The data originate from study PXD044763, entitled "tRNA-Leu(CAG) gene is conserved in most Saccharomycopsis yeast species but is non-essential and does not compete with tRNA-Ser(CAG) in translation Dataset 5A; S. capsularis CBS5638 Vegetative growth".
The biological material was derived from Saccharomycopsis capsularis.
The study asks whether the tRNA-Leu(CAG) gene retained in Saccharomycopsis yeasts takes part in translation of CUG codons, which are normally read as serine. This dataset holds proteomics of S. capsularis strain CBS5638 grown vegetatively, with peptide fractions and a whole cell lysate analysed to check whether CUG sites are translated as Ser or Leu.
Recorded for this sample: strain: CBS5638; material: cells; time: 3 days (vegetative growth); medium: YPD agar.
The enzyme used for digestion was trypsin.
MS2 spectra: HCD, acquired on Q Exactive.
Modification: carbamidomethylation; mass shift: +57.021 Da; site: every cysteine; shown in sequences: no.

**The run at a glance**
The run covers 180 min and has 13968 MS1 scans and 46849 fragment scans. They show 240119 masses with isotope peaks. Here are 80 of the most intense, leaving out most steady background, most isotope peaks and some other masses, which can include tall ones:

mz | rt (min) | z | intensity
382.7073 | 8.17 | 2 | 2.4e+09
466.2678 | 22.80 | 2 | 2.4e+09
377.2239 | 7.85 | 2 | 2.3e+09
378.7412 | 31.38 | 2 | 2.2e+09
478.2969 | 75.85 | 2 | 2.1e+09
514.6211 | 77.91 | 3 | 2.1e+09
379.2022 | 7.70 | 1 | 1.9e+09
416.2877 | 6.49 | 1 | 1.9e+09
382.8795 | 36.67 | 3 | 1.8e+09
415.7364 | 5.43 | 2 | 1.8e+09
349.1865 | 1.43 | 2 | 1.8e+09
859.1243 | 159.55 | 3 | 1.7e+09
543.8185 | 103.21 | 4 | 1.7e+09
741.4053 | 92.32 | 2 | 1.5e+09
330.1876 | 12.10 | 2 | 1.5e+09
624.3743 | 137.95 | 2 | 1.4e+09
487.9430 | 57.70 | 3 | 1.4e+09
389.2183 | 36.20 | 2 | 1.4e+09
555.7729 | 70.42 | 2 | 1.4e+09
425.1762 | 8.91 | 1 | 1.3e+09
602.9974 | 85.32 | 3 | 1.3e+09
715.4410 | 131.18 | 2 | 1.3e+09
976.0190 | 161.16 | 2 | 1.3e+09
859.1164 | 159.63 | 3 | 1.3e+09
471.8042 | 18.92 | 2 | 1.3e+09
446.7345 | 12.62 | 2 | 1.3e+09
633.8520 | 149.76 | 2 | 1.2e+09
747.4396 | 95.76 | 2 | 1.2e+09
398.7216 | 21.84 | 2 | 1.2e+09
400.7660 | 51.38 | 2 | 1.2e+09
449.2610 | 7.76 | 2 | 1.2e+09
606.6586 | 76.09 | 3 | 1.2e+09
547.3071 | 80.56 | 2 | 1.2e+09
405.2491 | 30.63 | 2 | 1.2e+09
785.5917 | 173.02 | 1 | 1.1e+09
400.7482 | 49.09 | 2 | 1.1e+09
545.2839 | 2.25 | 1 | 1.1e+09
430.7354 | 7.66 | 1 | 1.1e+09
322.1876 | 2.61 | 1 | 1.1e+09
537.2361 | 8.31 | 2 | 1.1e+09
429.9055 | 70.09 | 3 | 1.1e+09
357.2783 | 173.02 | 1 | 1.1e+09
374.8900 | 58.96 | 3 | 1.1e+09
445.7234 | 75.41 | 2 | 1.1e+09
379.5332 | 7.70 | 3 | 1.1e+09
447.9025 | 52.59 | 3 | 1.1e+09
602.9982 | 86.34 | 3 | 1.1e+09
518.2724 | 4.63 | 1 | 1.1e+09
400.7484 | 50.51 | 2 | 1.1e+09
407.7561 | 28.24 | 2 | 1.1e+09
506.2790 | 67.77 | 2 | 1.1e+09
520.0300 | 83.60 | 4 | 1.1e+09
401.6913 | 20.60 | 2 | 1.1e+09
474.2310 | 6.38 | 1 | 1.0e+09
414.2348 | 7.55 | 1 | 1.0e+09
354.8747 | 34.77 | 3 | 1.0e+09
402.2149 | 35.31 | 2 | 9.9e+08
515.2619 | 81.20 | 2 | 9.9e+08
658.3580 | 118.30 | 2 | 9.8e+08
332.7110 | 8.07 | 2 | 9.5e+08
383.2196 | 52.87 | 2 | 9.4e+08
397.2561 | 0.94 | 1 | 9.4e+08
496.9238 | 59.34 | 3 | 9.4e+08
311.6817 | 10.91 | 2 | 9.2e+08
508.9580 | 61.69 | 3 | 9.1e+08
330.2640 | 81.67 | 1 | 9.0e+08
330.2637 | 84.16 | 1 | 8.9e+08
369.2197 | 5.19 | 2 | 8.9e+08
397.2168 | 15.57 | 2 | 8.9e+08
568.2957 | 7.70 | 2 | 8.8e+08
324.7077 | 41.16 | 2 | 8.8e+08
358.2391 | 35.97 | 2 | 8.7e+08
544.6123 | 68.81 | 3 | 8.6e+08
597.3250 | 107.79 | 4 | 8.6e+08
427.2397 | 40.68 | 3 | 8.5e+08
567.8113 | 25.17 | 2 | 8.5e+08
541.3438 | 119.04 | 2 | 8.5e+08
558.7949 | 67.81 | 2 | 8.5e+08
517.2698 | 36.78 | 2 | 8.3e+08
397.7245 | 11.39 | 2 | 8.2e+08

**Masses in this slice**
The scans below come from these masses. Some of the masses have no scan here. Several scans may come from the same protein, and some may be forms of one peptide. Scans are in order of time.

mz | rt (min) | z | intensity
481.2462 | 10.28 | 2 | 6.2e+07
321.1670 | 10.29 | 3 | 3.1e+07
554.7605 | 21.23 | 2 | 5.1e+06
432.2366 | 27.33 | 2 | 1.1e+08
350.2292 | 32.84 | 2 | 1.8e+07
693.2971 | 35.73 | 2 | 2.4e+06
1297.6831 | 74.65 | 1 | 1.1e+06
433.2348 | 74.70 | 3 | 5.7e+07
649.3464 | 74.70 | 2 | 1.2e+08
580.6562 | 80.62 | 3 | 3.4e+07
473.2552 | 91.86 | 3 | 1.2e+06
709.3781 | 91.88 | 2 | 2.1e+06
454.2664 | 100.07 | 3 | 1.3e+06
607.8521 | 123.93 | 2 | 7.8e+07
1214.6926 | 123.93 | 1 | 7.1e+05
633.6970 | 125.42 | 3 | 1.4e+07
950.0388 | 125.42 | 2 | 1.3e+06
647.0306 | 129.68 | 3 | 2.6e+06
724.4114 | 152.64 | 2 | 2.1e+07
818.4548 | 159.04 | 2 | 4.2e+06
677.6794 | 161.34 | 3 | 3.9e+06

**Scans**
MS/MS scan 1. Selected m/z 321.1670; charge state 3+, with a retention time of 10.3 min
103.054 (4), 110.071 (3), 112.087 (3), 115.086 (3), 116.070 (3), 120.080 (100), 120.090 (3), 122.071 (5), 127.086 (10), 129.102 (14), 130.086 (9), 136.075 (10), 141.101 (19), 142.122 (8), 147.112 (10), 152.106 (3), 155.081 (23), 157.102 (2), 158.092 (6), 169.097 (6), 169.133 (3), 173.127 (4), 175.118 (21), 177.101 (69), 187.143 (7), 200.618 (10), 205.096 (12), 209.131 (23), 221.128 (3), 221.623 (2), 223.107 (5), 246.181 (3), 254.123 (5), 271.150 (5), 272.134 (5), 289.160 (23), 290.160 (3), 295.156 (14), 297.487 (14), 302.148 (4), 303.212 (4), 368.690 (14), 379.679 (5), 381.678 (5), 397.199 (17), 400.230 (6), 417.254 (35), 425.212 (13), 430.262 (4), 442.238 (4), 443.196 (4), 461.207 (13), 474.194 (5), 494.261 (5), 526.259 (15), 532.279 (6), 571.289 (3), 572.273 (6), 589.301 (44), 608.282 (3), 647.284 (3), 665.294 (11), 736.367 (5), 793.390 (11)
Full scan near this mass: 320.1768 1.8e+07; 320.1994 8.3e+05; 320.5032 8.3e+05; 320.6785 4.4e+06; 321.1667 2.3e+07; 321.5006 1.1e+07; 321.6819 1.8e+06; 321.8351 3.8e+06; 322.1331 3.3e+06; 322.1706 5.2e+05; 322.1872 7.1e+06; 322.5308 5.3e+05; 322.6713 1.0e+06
Candidate: APGFGDNRK (high)
Protein: Chaperone ATPase (DASC09_038760, A0AAV5QPB2, Saccharomycopsis crataegensis)
Labelled peaks: y1 = 147.112, y2 = 303.212, y3 = 417.254, y3^2 = 209.131, y4 = 532.279, y5 = 589.301, y5^2 = 295.156, y6 = 736.367, y6^2 = 368.690, y7 = 793.390, y7^2 = 397.199, y8^3 = 297.487, b2 = 169.097, y1-H2O = 129.102, y1-NH3 = 130.086, y3-NH3 = 400.230, y3-NH3^2 = 200.618, y5-H2O = 571.289, y5-NH3 = 572.273, a2 = 141.101, internal-PG-CO = 127.086, internal-PG = 155.081, internal-GF-CO = 177.101, internal-GF = 205.096, internal-NR = 271.150, internal-PGF = 302.148, internal-GDNR = 443.196, internal-PGFGD = 474.194, immonium R-NH3 = 112.087, immonium F = 120.080

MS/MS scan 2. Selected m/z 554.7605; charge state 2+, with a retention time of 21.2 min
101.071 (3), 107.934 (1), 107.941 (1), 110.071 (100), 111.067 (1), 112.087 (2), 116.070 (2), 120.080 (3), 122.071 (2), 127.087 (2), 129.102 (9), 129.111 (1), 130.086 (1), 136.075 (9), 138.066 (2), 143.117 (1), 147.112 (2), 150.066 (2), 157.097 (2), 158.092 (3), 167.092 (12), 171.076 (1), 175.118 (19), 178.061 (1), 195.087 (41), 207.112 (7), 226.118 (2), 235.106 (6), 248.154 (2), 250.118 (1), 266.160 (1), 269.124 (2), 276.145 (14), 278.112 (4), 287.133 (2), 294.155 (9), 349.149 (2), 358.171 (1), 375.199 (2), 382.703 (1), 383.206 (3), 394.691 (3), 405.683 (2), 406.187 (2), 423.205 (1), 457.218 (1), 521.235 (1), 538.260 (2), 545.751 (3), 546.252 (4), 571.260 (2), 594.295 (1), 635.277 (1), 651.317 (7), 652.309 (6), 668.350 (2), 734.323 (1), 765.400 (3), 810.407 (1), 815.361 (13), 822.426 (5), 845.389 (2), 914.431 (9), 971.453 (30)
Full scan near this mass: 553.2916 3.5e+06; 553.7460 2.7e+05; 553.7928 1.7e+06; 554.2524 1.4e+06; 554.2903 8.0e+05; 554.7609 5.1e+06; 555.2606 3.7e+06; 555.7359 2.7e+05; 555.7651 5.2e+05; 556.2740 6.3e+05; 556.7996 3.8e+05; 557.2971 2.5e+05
Candidate: unassigned

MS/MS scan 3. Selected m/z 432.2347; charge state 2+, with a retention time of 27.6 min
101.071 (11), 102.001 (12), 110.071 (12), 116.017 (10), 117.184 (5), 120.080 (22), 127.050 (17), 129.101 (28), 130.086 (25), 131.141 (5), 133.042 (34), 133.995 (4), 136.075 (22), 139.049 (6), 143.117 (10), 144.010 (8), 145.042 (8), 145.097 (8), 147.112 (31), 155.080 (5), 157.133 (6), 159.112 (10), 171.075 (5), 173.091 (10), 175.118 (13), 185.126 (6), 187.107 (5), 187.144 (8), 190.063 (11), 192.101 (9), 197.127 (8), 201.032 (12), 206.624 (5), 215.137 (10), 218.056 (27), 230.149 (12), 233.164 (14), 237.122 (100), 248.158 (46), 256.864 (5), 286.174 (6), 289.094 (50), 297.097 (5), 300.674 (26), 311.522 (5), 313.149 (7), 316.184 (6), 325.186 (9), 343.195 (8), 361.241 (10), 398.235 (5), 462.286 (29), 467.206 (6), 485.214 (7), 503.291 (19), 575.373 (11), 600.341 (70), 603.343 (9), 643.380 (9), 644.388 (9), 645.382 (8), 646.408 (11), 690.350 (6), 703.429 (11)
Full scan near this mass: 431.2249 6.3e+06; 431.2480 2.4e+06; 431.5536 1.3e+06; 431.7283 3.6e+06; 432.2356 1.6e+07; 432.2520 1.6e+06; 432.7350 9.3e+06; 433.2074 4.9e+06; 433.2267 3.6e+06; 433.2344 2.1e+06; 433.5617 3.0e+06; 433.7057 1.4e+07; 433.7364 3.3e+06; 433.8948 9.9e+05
Candidate: CGAITITK (high)
Protein: Chaperone ATPase (DASC09_038760, A0AAV5QPB2, Saccharomycopsis crataegensis)
Labelled peaks: y1 = 147.112, y2 = 248.158, y3 = 361.241, y4 = 462.286, y5 = 575.373, y6 = 646.408, y7 = 703.429, b2 = 218.056, b3 = 289.094, y1-H2O = 129.101, y1-NH3 = 130.086, y2-H2O = 230.149, b5-H2O = 485.214, a1 = 133.042, a2 = 190.063, internal-AIT = 286.174, internal-TIT = 316.184, internal-GAIT = 343.195

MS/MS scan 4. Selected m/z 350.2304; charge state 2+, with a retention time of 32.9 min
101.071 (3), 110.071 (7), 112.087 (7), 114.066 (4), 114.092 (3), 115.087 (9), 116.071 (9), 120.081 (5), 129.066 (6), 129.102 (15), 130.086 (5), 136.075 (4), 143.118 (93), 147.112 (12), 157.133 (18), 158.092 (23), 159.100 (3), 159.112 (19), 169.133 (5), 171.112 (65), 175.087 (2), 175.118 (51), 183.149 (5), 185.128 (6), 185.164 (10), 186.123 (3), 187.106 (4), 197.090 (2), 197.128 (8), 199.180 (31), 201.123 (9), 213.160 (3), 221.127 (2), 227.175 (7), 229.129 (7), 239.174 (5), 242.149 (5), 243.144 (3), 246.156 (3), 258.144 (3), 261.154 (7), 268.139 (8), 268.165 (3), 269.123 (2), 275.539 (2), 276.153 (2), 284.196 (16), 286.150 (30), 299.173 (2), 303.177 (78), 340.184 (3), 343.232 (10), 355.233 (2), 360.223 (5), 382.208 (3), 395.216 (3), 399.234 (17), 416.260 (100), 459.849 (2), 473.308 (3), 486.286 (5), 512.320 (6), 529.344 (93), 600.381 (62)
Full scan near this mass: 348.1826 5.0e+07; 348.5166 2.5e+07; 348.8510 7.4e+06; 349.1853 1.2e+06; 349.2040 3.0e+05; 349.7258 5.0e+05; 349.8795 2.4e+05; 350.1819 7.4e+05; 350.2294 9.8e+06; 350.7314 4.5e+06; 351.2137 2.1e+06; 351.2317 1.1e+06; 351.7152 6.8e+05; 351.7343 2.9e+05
Candidate: VAIIGAR (high)
Protein: Protein ARG5,6, mitochondrial (DASC09_046410, A0AAV5QRF4, Saccharomycopsis crataegensis)
Labelled peaks: y1 = 175.118, y2 = 246.156, y3 = 303.177, y4 = 416.260, y5 = 529.344, y6 = 600.381, b2 = 171.112, b3 = 284.196, y1-NH3 = 158.092, y2-NH3 = 229.129, y3-NH3 = 286.150, y4-NH3 = 399.234, y5-NH3 = 512.320, a2 = 143.118, internal-GA-CO = 101.071, internal-GA = 129.066, internal-AI-CO = 157.133, internal-AI = 185.128, internal-II-CO = 199.180, internal-II = 227.175, internal-IGA = 242.149, internal-AIIG = 355.233, immonium R-NH3 = 112.087

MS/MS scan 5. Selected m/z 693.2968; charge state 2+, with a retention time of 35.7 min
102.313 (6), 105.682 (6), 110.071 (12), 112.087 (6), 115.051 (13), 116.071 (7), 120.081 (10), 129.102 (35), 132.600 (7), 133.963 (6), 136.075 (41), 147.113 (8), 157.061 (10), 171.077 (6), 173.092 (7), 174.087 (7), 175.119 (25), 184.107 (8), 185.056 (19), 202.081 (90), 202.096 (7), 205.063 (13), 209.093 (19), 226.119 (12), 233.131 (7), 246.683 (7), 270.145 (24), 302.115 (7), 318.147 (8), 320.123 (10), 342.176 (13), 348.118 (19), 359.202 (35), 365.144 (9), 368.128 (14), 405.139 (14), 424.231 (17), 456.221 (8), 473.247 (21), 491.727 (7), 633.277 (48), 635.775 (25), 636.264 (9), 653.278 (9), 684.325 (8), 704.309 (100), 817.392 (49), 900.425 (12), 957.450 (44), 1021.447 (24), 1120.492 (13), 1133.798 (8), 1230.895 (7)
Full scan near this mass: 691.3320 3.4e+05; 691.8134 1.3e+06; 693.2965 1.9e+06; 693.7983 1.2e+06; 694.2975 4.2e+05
Candidate: SNYGM[+15.9949]IACNPSR (high)
Protein: Fatty acid synthase subunit beta (DASC09_062620, A0AAV5QXV4, Saccharomycopsis crataegensis)
Labelled peaks: y1 = 175.119, y3 = 359.202, y4 = 473.247, y5 = 633.277, y6 = 704.309, y7 = 817.392, y9 = 1021.447, b2 = 202.081, b3 = 365.144, y3-NH3 = 342.176, y4-NH3 = 456.221, y9-CH4SO = 957.450, b2-NH3 = 185.056, b3-NH3 = 348.118, b4-NH3 = 405.139, a2 = 174.087, internal-GM[+15.9949] = 205.063, internal-GM[+15.9949]I = 318.147, internal-YGM[+15.9949] = 368.128, immonium R-NH3 = 112.087, immonium Y = 136.075

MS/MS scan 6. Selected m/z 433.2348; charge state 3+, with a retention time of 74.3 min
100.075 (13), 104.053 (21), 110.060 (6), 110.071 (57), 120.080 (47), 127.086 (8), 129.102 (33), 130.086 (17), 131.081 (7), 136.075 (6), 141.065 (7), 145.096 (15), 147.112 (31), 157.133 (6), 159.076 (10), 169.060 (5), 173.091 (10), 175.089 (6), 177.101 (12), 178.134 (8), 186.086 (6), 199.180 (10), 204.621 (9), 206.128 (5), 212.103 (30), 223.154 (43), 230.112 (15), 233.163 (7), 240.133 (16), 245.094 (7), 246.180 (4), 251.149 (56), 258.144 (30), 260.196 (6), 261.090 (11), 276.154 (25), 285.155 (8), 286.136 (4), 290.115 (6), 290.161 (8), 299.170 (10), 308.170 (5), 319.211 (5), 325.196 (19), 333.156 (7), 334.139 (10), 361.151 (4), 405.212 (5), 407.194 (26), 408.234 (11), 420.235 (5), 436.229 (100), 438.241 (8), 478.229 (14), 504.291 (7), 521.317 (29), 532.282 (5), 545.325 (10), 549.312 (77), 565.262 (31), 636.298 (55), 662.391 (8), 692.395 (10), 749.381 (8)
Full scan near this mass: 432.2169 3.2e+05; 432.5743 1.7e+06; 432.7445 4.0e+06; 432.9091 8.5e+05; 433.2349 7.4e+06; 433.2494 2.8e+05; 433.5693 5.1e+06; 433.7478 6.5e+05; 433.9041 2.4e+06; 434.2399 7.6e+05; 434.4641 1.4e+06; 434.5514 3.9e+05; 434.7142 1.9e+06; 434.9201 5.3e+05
Candidate: HIGQLLASAMEK (high)
Protein: Chaperone ATPase (DASC09_038760, A0AAV5QPB2, Saccharomycopsis crataegensis)
Labelled peaks: y1 = 147.112, y2 = 276.154, y3 = 407.194, y4 = 478.229, y5 = 565.262, y6 = 636.298, y7 = 749.381, b2 = 251.149, b3 = 308.170, b4 = 436.229, b5 = 549.312, b6 = 662.391, y1-H2O = 129.102, y1-NH3 = 130.086, y2-H2O = 258.144, b3-H2O = 290.161, b5-NH3 = 532.282, a2 = 223.154, a4 = 408.234, a5 = 521.317, internal-AS-CO = 131.081, internal-AS-H2O = 141.065, internal-AS = 159.076, internal-GQ = 186.086, internal-ASA-H2O = 212.103, internal-ASA = 230.112, internal-ME = 261.090, internal-SAM = 290.115, internal-IGQ = 299.170, internal-ASAM = 361.151, immonium M = 104.053, immonium H = 110.071

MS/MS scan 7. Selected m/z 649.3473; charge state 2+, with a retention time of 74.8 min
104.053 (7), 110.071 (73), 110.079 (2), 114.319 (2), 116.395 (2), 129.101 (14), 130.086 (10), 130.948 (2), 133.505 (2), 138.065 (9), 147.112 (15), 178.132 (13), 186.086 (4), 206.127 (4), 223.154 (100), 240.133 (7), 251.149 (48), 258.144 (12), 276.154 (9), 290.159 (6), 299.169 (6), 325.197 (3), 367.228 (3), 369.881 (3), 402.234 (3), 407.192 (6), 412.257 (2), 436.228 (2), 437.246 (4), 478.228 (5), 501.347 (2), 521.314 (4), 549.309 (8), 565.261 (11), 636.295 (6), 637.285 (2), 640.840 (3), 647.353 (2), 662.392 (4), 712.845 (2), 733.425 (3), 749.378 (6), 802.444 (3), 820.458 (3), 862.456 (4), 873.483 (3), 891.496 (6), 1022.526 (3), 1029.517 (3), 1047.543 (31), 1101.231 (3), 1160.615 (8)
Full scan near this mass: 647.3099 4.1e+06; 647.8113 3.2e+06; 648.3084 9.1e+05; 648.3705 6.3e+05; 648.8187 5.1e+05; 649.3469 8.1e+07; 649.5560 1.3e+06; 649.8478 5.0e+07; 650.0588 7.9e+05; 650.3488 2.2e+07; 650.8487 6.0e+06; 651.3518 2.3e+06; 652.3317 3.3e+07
The same neutral mass as scan 6, at another charge and at about the same time. The peaks in common include scan 6's b6, y1, y2, y3, y4, y5, y6 and y7.
Candidate: HIGQLLASAMEK (high)
Protein: Chaperone ATPase (DASC09_038760, A0AAV5QPB2, Saccharomycopsis crataegensis)
Labelled peaks: y1 = 147.112, y2 = 276.154, y3 = 407.192, y4 = 478.228, y5 = 565.261, y6 = 636.295, y7 = 749.378, y8 = 862.456, y10 = 1047.543, y11 = 1160.615, b2 = 251.149, b4 = 436.228, b5 = 549.309, b6 = 662.392, b7 = 733.425, b8 = 820.458, b9 = 891.496, b10 = 1022.526, y1-H2O = 129.101, y1-NH3 = 130.086, y2-H2O = 258.144, y10-H2O = 1029.517, b3-H2O = 290.159, b8-H2O = 802.444, b9-H2O = 873.483, b9-H2O^2 = 437.246, a2 = 223.154, a5 = 521.314, precursor-NH3^2 = 640.840, internal-GQ = 186.086, internal-IGQ = 299.169, immonium M = 104.053, immonium H = 110.071

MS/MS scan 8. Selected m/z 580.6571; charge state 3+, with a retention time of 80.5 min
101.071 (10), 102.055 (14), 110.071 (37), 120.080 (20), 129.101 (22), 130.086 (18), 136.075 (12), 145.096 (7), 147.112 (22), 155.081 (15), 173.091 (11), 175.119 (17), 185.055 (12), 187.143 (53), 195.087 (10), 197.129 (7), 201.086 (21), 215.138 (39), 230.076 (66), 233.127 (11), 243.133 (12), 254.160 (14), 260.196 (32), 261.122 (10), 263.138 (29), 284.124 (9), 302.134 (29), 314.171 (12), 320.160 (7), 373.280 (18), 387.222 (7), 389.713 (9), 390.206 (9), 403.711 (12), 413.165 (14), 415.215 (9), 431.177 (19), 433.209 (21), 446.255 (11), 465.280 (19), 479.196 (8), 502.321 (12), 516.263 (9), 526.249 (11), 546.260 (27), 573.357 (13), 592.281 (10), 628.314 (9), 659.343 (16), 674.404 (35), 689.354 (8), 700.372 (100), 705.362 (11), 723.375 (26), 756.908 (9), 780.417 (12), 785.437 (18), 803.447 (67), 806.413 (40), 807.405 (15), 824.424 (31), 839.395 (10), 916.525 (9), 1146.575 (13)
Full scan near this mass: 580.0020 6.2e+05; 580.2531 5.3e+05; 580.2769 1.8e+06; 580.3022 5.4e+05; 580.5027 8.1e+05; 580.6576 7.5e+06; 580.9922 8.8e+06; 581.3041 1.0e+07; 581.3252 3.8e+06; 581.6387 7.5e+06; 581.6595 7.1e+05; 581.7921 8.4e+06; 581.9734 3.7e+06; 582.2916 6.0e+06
Candidate: no confident match

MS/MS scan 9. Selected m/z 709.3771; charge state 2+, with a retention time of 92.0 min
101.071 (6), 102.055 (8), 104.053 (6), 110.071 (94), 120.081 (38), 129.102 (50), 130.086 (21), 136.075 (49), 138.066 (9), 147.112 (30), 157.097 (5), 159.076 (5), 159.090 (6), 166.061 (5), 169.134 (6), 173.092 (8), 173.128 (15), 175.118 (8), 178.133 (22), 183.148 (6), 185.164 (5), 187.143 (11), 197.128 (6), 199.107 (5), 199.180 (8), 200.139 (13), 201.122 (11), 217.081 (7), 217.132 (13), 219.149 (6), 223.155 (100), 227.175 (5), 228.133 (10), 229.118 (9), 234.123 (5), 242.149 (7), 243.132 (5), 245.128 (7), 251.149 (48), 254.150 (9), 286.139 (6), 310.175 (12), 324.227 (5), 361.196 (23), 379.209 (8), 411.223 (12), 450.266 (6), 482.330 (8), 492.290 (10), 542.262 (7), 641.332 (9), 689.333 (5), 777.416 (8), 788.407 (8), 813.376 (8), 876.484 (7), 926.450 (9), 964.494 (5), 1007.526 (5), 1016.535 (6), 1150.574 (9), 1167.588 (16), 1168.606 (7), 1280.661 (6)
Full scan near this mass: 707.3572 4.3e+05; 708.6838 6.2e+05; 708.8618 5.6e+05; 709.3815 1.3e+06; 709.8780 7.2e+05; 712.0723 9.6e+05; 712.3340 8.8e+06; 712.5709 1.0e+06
Candidate: HIQLLGDVMTYK (high)
Protein: DNA-directed RNA polymerase subunit (DASC09_014310, A0AAV5QHE5, Saccharomycopsis crataegensis)
Labelled peaks: y1 = 147.112, y2 = 310.175, y3 = 411.223, y4 = 542.262, y5 = 641.332, y7 = 813.376, y8 = 926.450, y10 = 1167.588, y11 = 1280.661, b2 = 251.149, b3 = 379.209, b4 = 492.290, b7 = 777.416, b8 = 876.484, b9 = 1007.526, y1-H2O = 129.102, y1-NH3 = 130.086, y10-NH3 = 1150.574, b3-H2O = 361.196, a2 = 223.155, internal-LL-CO = 199.180, internal-LL = 227.175, internal-IQ = 242.149, internal-LGD = 286.139, immonium Q = 101.071, immonium M = 104.053, immonium H = 110.071, immonium Y = 136.075

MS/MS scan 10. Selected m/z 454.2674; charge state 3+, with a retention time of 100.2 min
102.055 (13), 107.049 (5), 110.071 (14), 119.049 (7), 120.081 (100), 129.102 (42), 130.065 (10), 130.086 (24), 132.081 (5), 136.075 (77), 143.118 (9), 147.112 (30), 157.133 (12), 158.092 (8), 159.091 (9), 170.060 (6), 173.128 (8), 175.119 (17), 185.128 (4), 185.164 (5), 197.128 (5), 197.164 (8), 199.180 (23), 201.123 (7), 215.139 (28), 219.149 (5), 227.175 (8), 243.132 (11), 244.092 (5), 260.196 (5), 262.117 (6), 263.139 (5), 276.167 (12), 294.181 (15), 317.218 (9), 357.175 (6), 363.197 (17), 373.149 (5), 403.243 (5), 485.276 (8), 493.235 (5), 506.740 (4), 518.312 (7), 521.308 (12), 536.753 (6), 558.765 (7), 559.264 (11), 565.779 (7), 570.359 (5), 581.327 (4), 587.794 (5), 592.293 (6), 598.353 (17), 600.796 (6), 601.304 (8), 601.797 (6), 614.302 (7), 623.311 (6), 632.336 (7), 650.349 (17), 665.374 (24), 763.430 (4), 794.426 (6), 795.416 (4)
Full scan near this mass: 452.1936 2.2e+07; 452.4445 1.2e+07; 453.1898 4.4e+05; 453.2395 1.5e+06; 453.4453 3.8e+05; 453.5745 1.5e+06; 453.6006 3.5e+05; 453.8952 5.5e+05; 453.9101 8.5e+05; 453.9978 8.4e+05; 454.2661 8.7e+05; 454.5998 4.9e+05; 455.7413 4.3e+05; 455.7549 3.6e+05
Candidate: KNELLIEGFGLK (high)
Protein: DNA-directed RNA polymerase subunit (DASC09_014310, A0AAV5QHE5, Saccharomycopsis crataegensis)
Labelled peaks: y1 = 147.112, y2 = 260.196, y3 = 317.218, y5 = 521.308, y6 = 650.349, y7 = 763.430, b4 = 485.276, b5 = 598.353, y1-H2O = 129.102, y1-NH3 = 130.086, y6-H2O = 632.336, b5-NH3 = 581.327, a5 = 570.359, internal-GFG = 262.117, internal-NEL = 357.175, immonium E = 102.055, immonium F = 120.081

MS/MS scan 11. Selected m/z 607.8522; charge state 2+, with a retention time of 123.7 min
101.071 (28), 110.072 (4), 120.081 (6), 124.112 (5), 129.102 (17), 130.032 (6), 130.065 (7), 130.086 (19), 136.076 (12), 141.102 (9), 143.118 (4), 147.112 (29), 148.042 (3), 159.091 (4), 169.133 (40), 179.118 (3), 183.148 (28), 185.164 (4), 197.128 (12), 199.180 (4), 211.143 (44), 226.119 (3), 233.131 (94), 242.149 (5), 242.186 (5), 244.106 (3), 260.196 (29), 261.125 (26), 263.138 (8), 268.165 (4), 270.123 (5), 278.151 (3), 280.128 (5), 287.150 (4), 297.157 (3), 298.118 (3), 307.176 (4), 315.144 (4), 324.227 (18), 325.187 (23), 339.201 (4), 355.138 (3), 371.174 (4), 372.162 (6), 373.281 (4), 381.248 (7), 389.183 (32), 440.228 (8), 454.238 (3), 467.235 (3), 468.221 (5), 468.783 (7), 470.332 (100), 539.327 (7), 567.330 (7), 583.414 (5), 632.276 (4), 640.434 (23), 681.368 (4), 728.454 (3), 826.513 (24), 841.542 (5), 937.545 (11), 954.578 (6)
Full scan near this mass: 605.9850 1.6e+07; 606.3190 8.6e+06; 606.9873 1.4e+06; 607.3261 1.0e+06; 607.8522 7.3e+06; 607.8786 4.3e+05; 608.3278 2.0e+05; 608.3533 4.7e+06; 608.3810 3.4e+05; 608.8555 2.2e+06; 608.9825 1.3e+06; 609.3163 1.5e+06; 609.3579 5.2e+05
Candidate: M[+15.9949]LQWGIPLIK (high)
Protein: Fatty acid synthase subunit beta (DASC09_062620, A0AAV5QXV4, Saccharomycopsis crataegensis)
Labelled peaks: y1 = 147.112, y2 = 260.196, y3 = 373.281, y4 = 470.332, y5 = 583.414, y6 = 640.434, y7 = 826.513, y8 = 954.578, b2 = 261.125, b3 = 389.183, y1-H2O = 129.102, y1-NH3 = 130.086, y2-H2O = 242.186, y8-NH3 = 937.545, b2-CH4SO = 197.128, b3-CH4SO = 325.187, b3-H2O = 371.174, b6-CH4SO = 681.368, a2 = 233.131, internal-IP-CO = 183.148, internal-IP = 211.143, internal-LQ = 242.149, internal-WG = 244.106, internal-GIP = 268.165, internal-QW-CO = 287.150, internal-QW = 315.144, internal-IPL = 324.227, internal-QWG = 372.162, internal-GIPL = 381.248, immonium Q = 101.071, immonium W = 159.091

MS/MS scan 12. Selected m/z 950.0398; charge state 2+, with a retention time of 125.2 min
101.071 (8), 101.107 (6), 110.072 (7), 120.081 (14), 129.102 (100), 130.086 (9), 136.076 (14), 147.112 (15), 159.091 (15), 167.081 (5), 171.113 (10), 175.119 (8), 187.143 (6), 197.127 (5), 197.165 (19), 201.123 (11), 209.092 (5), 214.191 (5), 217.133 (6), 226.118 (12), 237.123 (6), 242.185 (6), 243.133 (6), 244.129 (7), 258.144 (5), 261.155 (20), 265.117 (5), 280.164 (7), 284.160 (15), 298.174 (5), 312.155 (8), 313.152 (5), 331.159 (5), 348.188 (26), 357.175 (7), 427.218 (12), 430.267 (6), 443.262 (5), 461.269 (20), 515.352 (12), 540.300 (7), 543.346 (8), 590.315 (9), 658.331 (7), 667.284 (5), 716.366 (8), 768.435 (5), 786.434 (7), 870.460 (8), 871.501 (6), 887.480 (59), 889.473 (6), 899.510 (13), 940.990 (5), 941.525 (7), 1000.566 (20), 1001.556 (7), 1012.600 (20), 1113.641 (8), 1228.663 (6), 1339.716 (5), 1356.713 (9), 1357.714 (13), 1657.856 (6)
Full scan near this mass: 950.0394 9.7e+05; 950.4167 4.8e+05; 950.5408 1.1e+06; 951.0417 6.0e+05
Candidate: KISTIQDILPSLELSNK (high)
Protein: Chaperone ATPase (DASC09_038760, A0AAV5QPB2, Saccharomycopsis crataegensis)
Labelled peaks: y1 = 147.112, y2 = 261.155, y3 = 348.188, y4 = 461.269, y5 = 590.315, y8 = 887.480, y9 = 1000.566, y10 = 1113.641, y11 = 1228.663, y12 = 1356.713, b2 = 242.185, b4 = 430.267, b5 = 543.346, b7 = 786.434, b8 = 899.510, b9 = 1012.600, y1-H2O = 129.102, y1-NH3 = 130.086, y2-NH3 = 244.129, y3-NH3 = 331.159, y4-H2O = 443.262, y8-NH3 = 870.460, y12-NH3 = 1339.716, b7-H2O = 768.435, a1 = 101.107, a2 = 214.191, a5 = 515.352, precursor-NH3^2 = 941.525, internal-IS = 201.123, internal-LE = 243.133, internal-LPS-H2O = 280.164, internal-LPS = 298.174, internal-IQD = 357.175, internal-PSLE = 427.218, internal-PSLEL = 540.300, immonium Q = 101.071, y12+i = 1357.714

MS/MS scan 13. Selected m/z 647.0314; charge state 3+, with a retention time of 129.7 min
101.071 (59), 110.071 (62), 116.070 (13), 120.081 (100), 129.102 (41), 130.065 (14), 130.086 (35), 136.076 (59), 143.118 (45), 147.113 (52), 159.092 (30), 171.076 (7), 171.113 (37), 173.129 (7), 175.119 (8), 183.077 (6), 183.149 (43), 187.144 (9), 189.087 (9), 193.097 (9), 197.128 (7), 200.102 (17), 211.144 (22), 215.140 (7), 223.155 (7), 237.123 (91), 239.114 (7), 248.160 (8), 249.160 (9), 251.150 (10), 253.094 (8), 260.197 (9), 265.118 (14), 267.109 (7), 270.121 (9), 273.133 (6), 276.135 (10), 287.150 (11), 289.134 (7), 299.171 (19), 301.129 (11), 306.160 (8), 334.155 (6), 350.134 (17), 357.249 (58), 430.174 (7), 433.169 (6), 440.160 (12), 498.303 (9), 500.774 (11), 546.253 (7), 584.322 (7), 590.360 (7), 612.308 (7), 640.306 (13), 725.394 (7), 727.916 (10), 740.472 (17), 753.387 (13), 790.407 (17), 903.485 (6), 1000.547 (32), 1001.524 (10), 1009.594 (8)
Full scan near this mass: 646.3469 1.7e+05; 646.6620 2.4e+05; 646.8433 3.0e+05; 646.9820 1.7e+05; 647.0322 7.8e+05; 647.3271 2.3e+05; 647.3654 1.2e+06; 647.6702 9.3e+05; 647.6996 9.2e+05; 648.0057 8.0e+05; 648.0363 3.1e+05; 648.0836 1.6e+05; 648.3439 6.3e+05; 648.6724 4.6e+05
Candidate: VAQWFQGITHTISIPIK (high)
Protein: Protein ARG5,6, mitochondrial (DASC09_046410, A0AAV5QRF4, Saccharomycopsis crataegensis)
Labelled peaks: y1 = 147.113, y2 = 260.197, y3 = 357.249, y9 = 1009.594, y11^2 = 590.360, y13^2 = 727.916, b2 = 171.113, b3 = 299.171, y1-H2O = 129.102, y1-NH3 = 130.086, a2 = 143.118, immonium Q = 101.071, immonium H = 110.071, immonium F = 120.081, immonium W = 159.092

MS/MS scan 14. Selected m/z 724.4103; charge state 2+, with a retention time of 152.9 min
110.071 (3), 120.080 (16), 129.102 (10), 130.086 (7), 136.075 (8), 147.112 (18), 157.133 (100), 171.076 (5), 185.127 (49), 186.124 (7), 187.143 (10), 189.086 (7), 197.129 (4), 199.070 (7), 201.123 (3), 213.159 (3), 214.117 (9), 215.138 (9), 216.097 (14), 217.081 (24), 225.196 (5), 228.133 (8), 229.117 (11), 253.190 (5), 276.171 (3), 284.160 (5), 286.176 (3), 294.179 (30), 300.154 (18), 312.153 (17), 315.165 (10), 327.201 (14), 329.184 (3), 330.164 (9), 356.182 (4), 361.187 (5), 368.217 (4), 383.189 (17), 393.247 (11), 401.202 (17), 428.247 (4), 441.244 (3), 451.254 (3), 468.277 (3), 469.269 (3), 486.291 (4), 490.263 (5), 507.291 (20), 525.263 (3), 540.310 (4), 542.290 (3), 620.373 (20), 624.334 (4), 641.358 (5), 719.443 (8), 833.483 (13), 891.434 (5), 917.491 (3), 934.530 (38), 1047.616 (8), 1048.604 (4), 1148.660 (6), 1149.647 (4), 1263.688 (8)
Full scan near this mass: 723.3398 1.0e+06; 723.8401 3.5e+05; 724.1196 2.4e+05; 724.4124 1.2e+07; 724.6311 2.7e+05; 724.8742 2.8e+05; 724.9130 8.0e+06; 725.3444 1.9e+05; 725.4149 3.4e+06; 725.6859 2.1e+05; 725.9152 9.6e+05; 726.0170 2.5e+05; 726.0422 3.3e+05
Candidate: no confident match

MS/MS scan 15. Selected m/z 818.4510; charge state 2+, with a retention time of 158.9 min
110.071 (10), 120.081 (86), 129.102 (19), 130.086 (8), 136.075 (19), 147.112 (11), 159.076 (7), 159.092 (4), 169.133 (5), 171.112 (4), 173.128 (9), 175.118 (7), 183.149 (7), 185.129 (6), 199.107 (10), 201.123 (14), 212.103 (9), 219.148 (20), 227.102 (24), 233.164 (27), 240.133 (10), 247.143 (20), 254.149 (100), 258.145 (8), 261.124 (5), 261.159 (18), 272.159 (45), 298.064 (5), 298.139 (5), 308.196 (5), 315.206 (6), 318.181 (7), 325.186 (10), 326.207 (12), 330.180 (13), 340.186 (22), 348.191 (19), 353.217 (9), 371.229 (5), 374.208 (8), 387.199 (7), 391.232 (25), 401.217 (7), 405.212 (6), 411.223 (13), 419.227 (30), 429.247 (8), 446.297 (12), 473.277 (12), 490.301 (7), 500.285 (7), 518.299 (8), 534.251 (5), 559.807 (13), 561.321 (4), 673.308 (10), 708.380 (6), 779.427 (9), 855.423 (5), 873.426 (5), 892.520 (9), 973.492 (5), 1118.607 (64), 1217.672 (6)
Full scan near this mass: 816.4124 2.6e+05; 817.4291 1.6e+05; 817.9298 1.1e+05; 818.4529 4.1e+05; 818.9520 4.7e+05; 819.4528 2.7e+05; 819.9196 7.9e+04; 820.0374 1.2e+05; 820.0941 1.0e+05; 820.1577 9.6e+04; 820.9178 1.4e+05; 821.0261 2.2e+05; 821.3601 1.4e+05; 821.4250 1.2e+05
Candidate: ASLFVPELAFDSLVK (high)
Protein: Dynamin-related GTPase (DASC09_001610, A0AAV5QE43, Saccharomycopsis crataegensis)
Labelled peaks: y1 = 147.112, y4 = 446.297, y5 = 561.321, y7 = 779.427, y8 = 892.520, y10 = 1118.607, y10^2 = 559.807, y11 = 1217.672, b2 = 159.076, b3 = 272.159, b4 = 419.227, b5 = 518.299, y1-H2O = 129.102, y1-NH3 = 130.086, b3-H2O = 254.149, b4-H2O = 401.217, b5-H2O = 500.285, a4 = 391.232, a5 = 490.301, internal-SL-CO = 173.128, internal-LA = 185.129, internal-PE-CO = 199.107, internal-SL = 201.123, internal-FV-CO = 219.148, internal-PE = 227.102, internal-LF-CO = 233.164, internal-FV = 247.143, internal-LF = 261.159, internal-SLF-H2O = 330.180, internal-PEL = 340.186, internal-SLF = 348.191, internal-PELA = 411.223, immonium F = 120.081

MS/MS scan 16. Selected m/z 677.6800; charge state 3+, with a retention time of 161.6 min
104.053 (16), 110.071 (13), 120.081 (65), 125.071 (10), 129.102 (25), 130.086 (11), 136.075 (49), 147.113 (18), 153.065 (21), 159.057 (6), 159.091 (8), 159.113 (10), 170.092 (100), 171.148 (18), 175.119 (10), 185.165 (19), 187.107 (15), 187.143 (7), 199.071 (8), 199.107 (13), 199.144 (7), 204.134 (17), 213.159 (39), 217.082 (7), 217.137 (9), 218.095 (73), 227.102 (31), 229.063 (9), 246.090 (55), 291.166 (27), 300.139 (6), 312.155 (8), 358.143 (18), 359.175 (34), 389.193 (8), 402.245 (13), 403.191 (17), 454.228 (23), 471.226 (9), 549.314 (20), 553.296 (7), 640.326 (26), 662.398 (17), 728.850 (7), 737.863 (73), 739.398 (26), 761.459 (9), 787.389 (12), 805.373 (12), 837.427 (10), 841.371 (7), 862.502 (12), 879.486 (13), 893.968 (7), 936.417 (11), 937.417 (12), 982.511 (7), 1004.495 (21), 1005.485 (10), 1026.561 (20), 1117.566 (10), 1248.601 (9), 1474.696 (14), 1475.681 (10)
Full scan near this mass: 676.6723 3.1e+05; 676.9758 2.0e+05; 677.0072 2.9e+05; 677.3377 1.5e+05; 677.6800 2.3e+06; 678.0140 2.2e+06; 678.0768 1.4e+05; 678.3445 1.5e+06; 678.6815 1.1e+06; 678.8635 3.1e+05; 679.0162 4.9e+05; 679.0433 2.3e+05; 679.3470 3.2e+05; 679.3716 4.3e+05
Candidate: NMVIVPEM[+15.9949]IGSVIGVYSGK with a sodium ion in place of a proton (+21.982 Da) (unlocalised) (fairly high)
Protein: Ribosomal 40S subunit protein S15 (DASC09_034360, A0AAV5QNA9, Saccharomycopsis crataegensis)
Labelled peaks: y1 = 147.113, y2 = 204.134, y3 = 291.166, y4 = 454.228, y5 = 553.296, y14^2 = 737.863, y15^2 = 787.389, b2 = 246.090, y1-H2O = 129.102, y1-NH3 = 130.086, y2-NH3 = 187.107, y14-H2O^2 = 728.850, b2-NH3 = 229.063, a2 = 218.095, immonium M = 104.053, immonium Y = 136.075

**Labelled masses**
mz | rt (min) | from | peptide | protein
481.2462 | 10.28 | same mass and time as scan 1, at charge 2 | APGFGDNRK | Chaperone ATPase (A0AAV5QPB2)
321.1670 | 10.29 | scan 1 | APGFGDNRK | Chaperone ATPase (A0AAV5QPB2)
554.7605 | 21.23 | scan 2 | unknown | -
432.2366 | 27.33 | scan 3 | CGAITITK | Chaperone ATPase (A0AAV5QPB2)
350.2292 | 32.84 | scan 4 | VAIIGAR | Protein ARG5,6, mitochondrial (A0AAV5QRF4)
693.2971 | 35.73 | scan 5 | SNYGM[+15.9949]IACNPSR | Fatty acid synthase subunit beta (A0AAV5QXV4)
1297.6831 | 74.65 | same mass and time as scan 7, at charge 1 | HIGQLLASAMEK | Chaperone ATPase (A0AAV5QPB2)
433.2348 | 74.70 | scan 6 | HIGQLLASAMEK | Chaperone ATPase (A0AAV5QPB2)
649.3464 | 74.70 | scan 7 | HIGQLLASAMEK | Chaperone ATPase (A0AAV5QPB2)
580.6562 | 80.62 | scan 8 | unknown | -
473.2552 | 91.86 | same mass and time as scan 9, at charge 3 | HIQLLGDVMTYK | DNA-directed RNA polymerase subunit (A0AAV5QHE5)
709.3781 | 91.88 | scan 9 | HIQLLGDVMTYK | DNA-directed RNA polymerase subunit (A0AAV5QHE5)
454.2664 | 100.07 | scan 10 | KNELLIEGFGLK | DNA-directed RNA polymerase subunit (A0AAV5QHE5)
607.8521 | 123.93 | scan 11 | M[+15.9949]LQWGIPLIK | Fatty acid synthase subunit beta (A0AAV5QXV4)
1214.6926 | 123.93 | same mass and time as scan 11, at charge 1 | M[+15.9949]LQWGIPLIK | Fatty acid synthase subunit beta (A0AAV5QXV4)
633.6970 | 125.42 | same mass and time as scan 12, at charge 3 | KISTIQDILPSLELSNK | Chaperone ATPase (A0AAV5QPB2)
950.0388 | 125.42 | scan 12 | KISTIQDILPSLELSNK | Chaperone ATPase (A0AAV5QPB2)
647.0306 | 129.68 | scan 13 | VAQWFQGITHTISIPIK | Protein ARG5,6, mitochondrial (A0AAV5QRF4)
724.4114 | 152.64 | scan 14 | unknown | -
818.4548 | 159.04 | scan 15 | ASLFVPELAFDSLVK | Dynamin-related GTPase (A0AAV5QE43)
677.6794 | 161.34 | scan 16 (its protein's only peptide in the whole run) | NMVIVPEM[+15.9949]IGSVIGVYSGK with a sodium ion in place of a proton (+21.982 Da) (unlocalised) | Ribosomal 40S subunit protein S15 (A0AAV5QNA9) (rests on one peptide)

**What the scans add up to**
- Scans 1, 3, 6, 7 and 12: 4 peptides of Chaperone ATPase (DASC09_038760, A0AAV5QPB2, Saccharomycopsis crataegensis). These scans cover residues 178-189, 247-263, 299-307 and 341-348 of its 571 residues.
- Scans 4 and 13: 2 peptides of Protein ARG5,6, mitochondrial (DASC09_046410, A0AAV5QRF4, Saccharomycopsis crataegensis). These scans cover residues 556-562 and 766-782 of its 878 residues.
- Scans 5 and 11: 2 peptides of Fatty acid synthase subunit beta (DASC09_062620, A0AAV5QXV4, Saccharomycopsis crataegensis). These scans cover residues 660-669 and 1869-1880 of its 2069 residues.
- Scans 9 and 10: 2 peptides of DNA-directed RNA polymerase subunit (DASC09_014310, A0AAV5QHE5, Saccharomycopsis crataegensis). These scans cover residues 1288-1299 and 1352-1363 of its 1444 residues.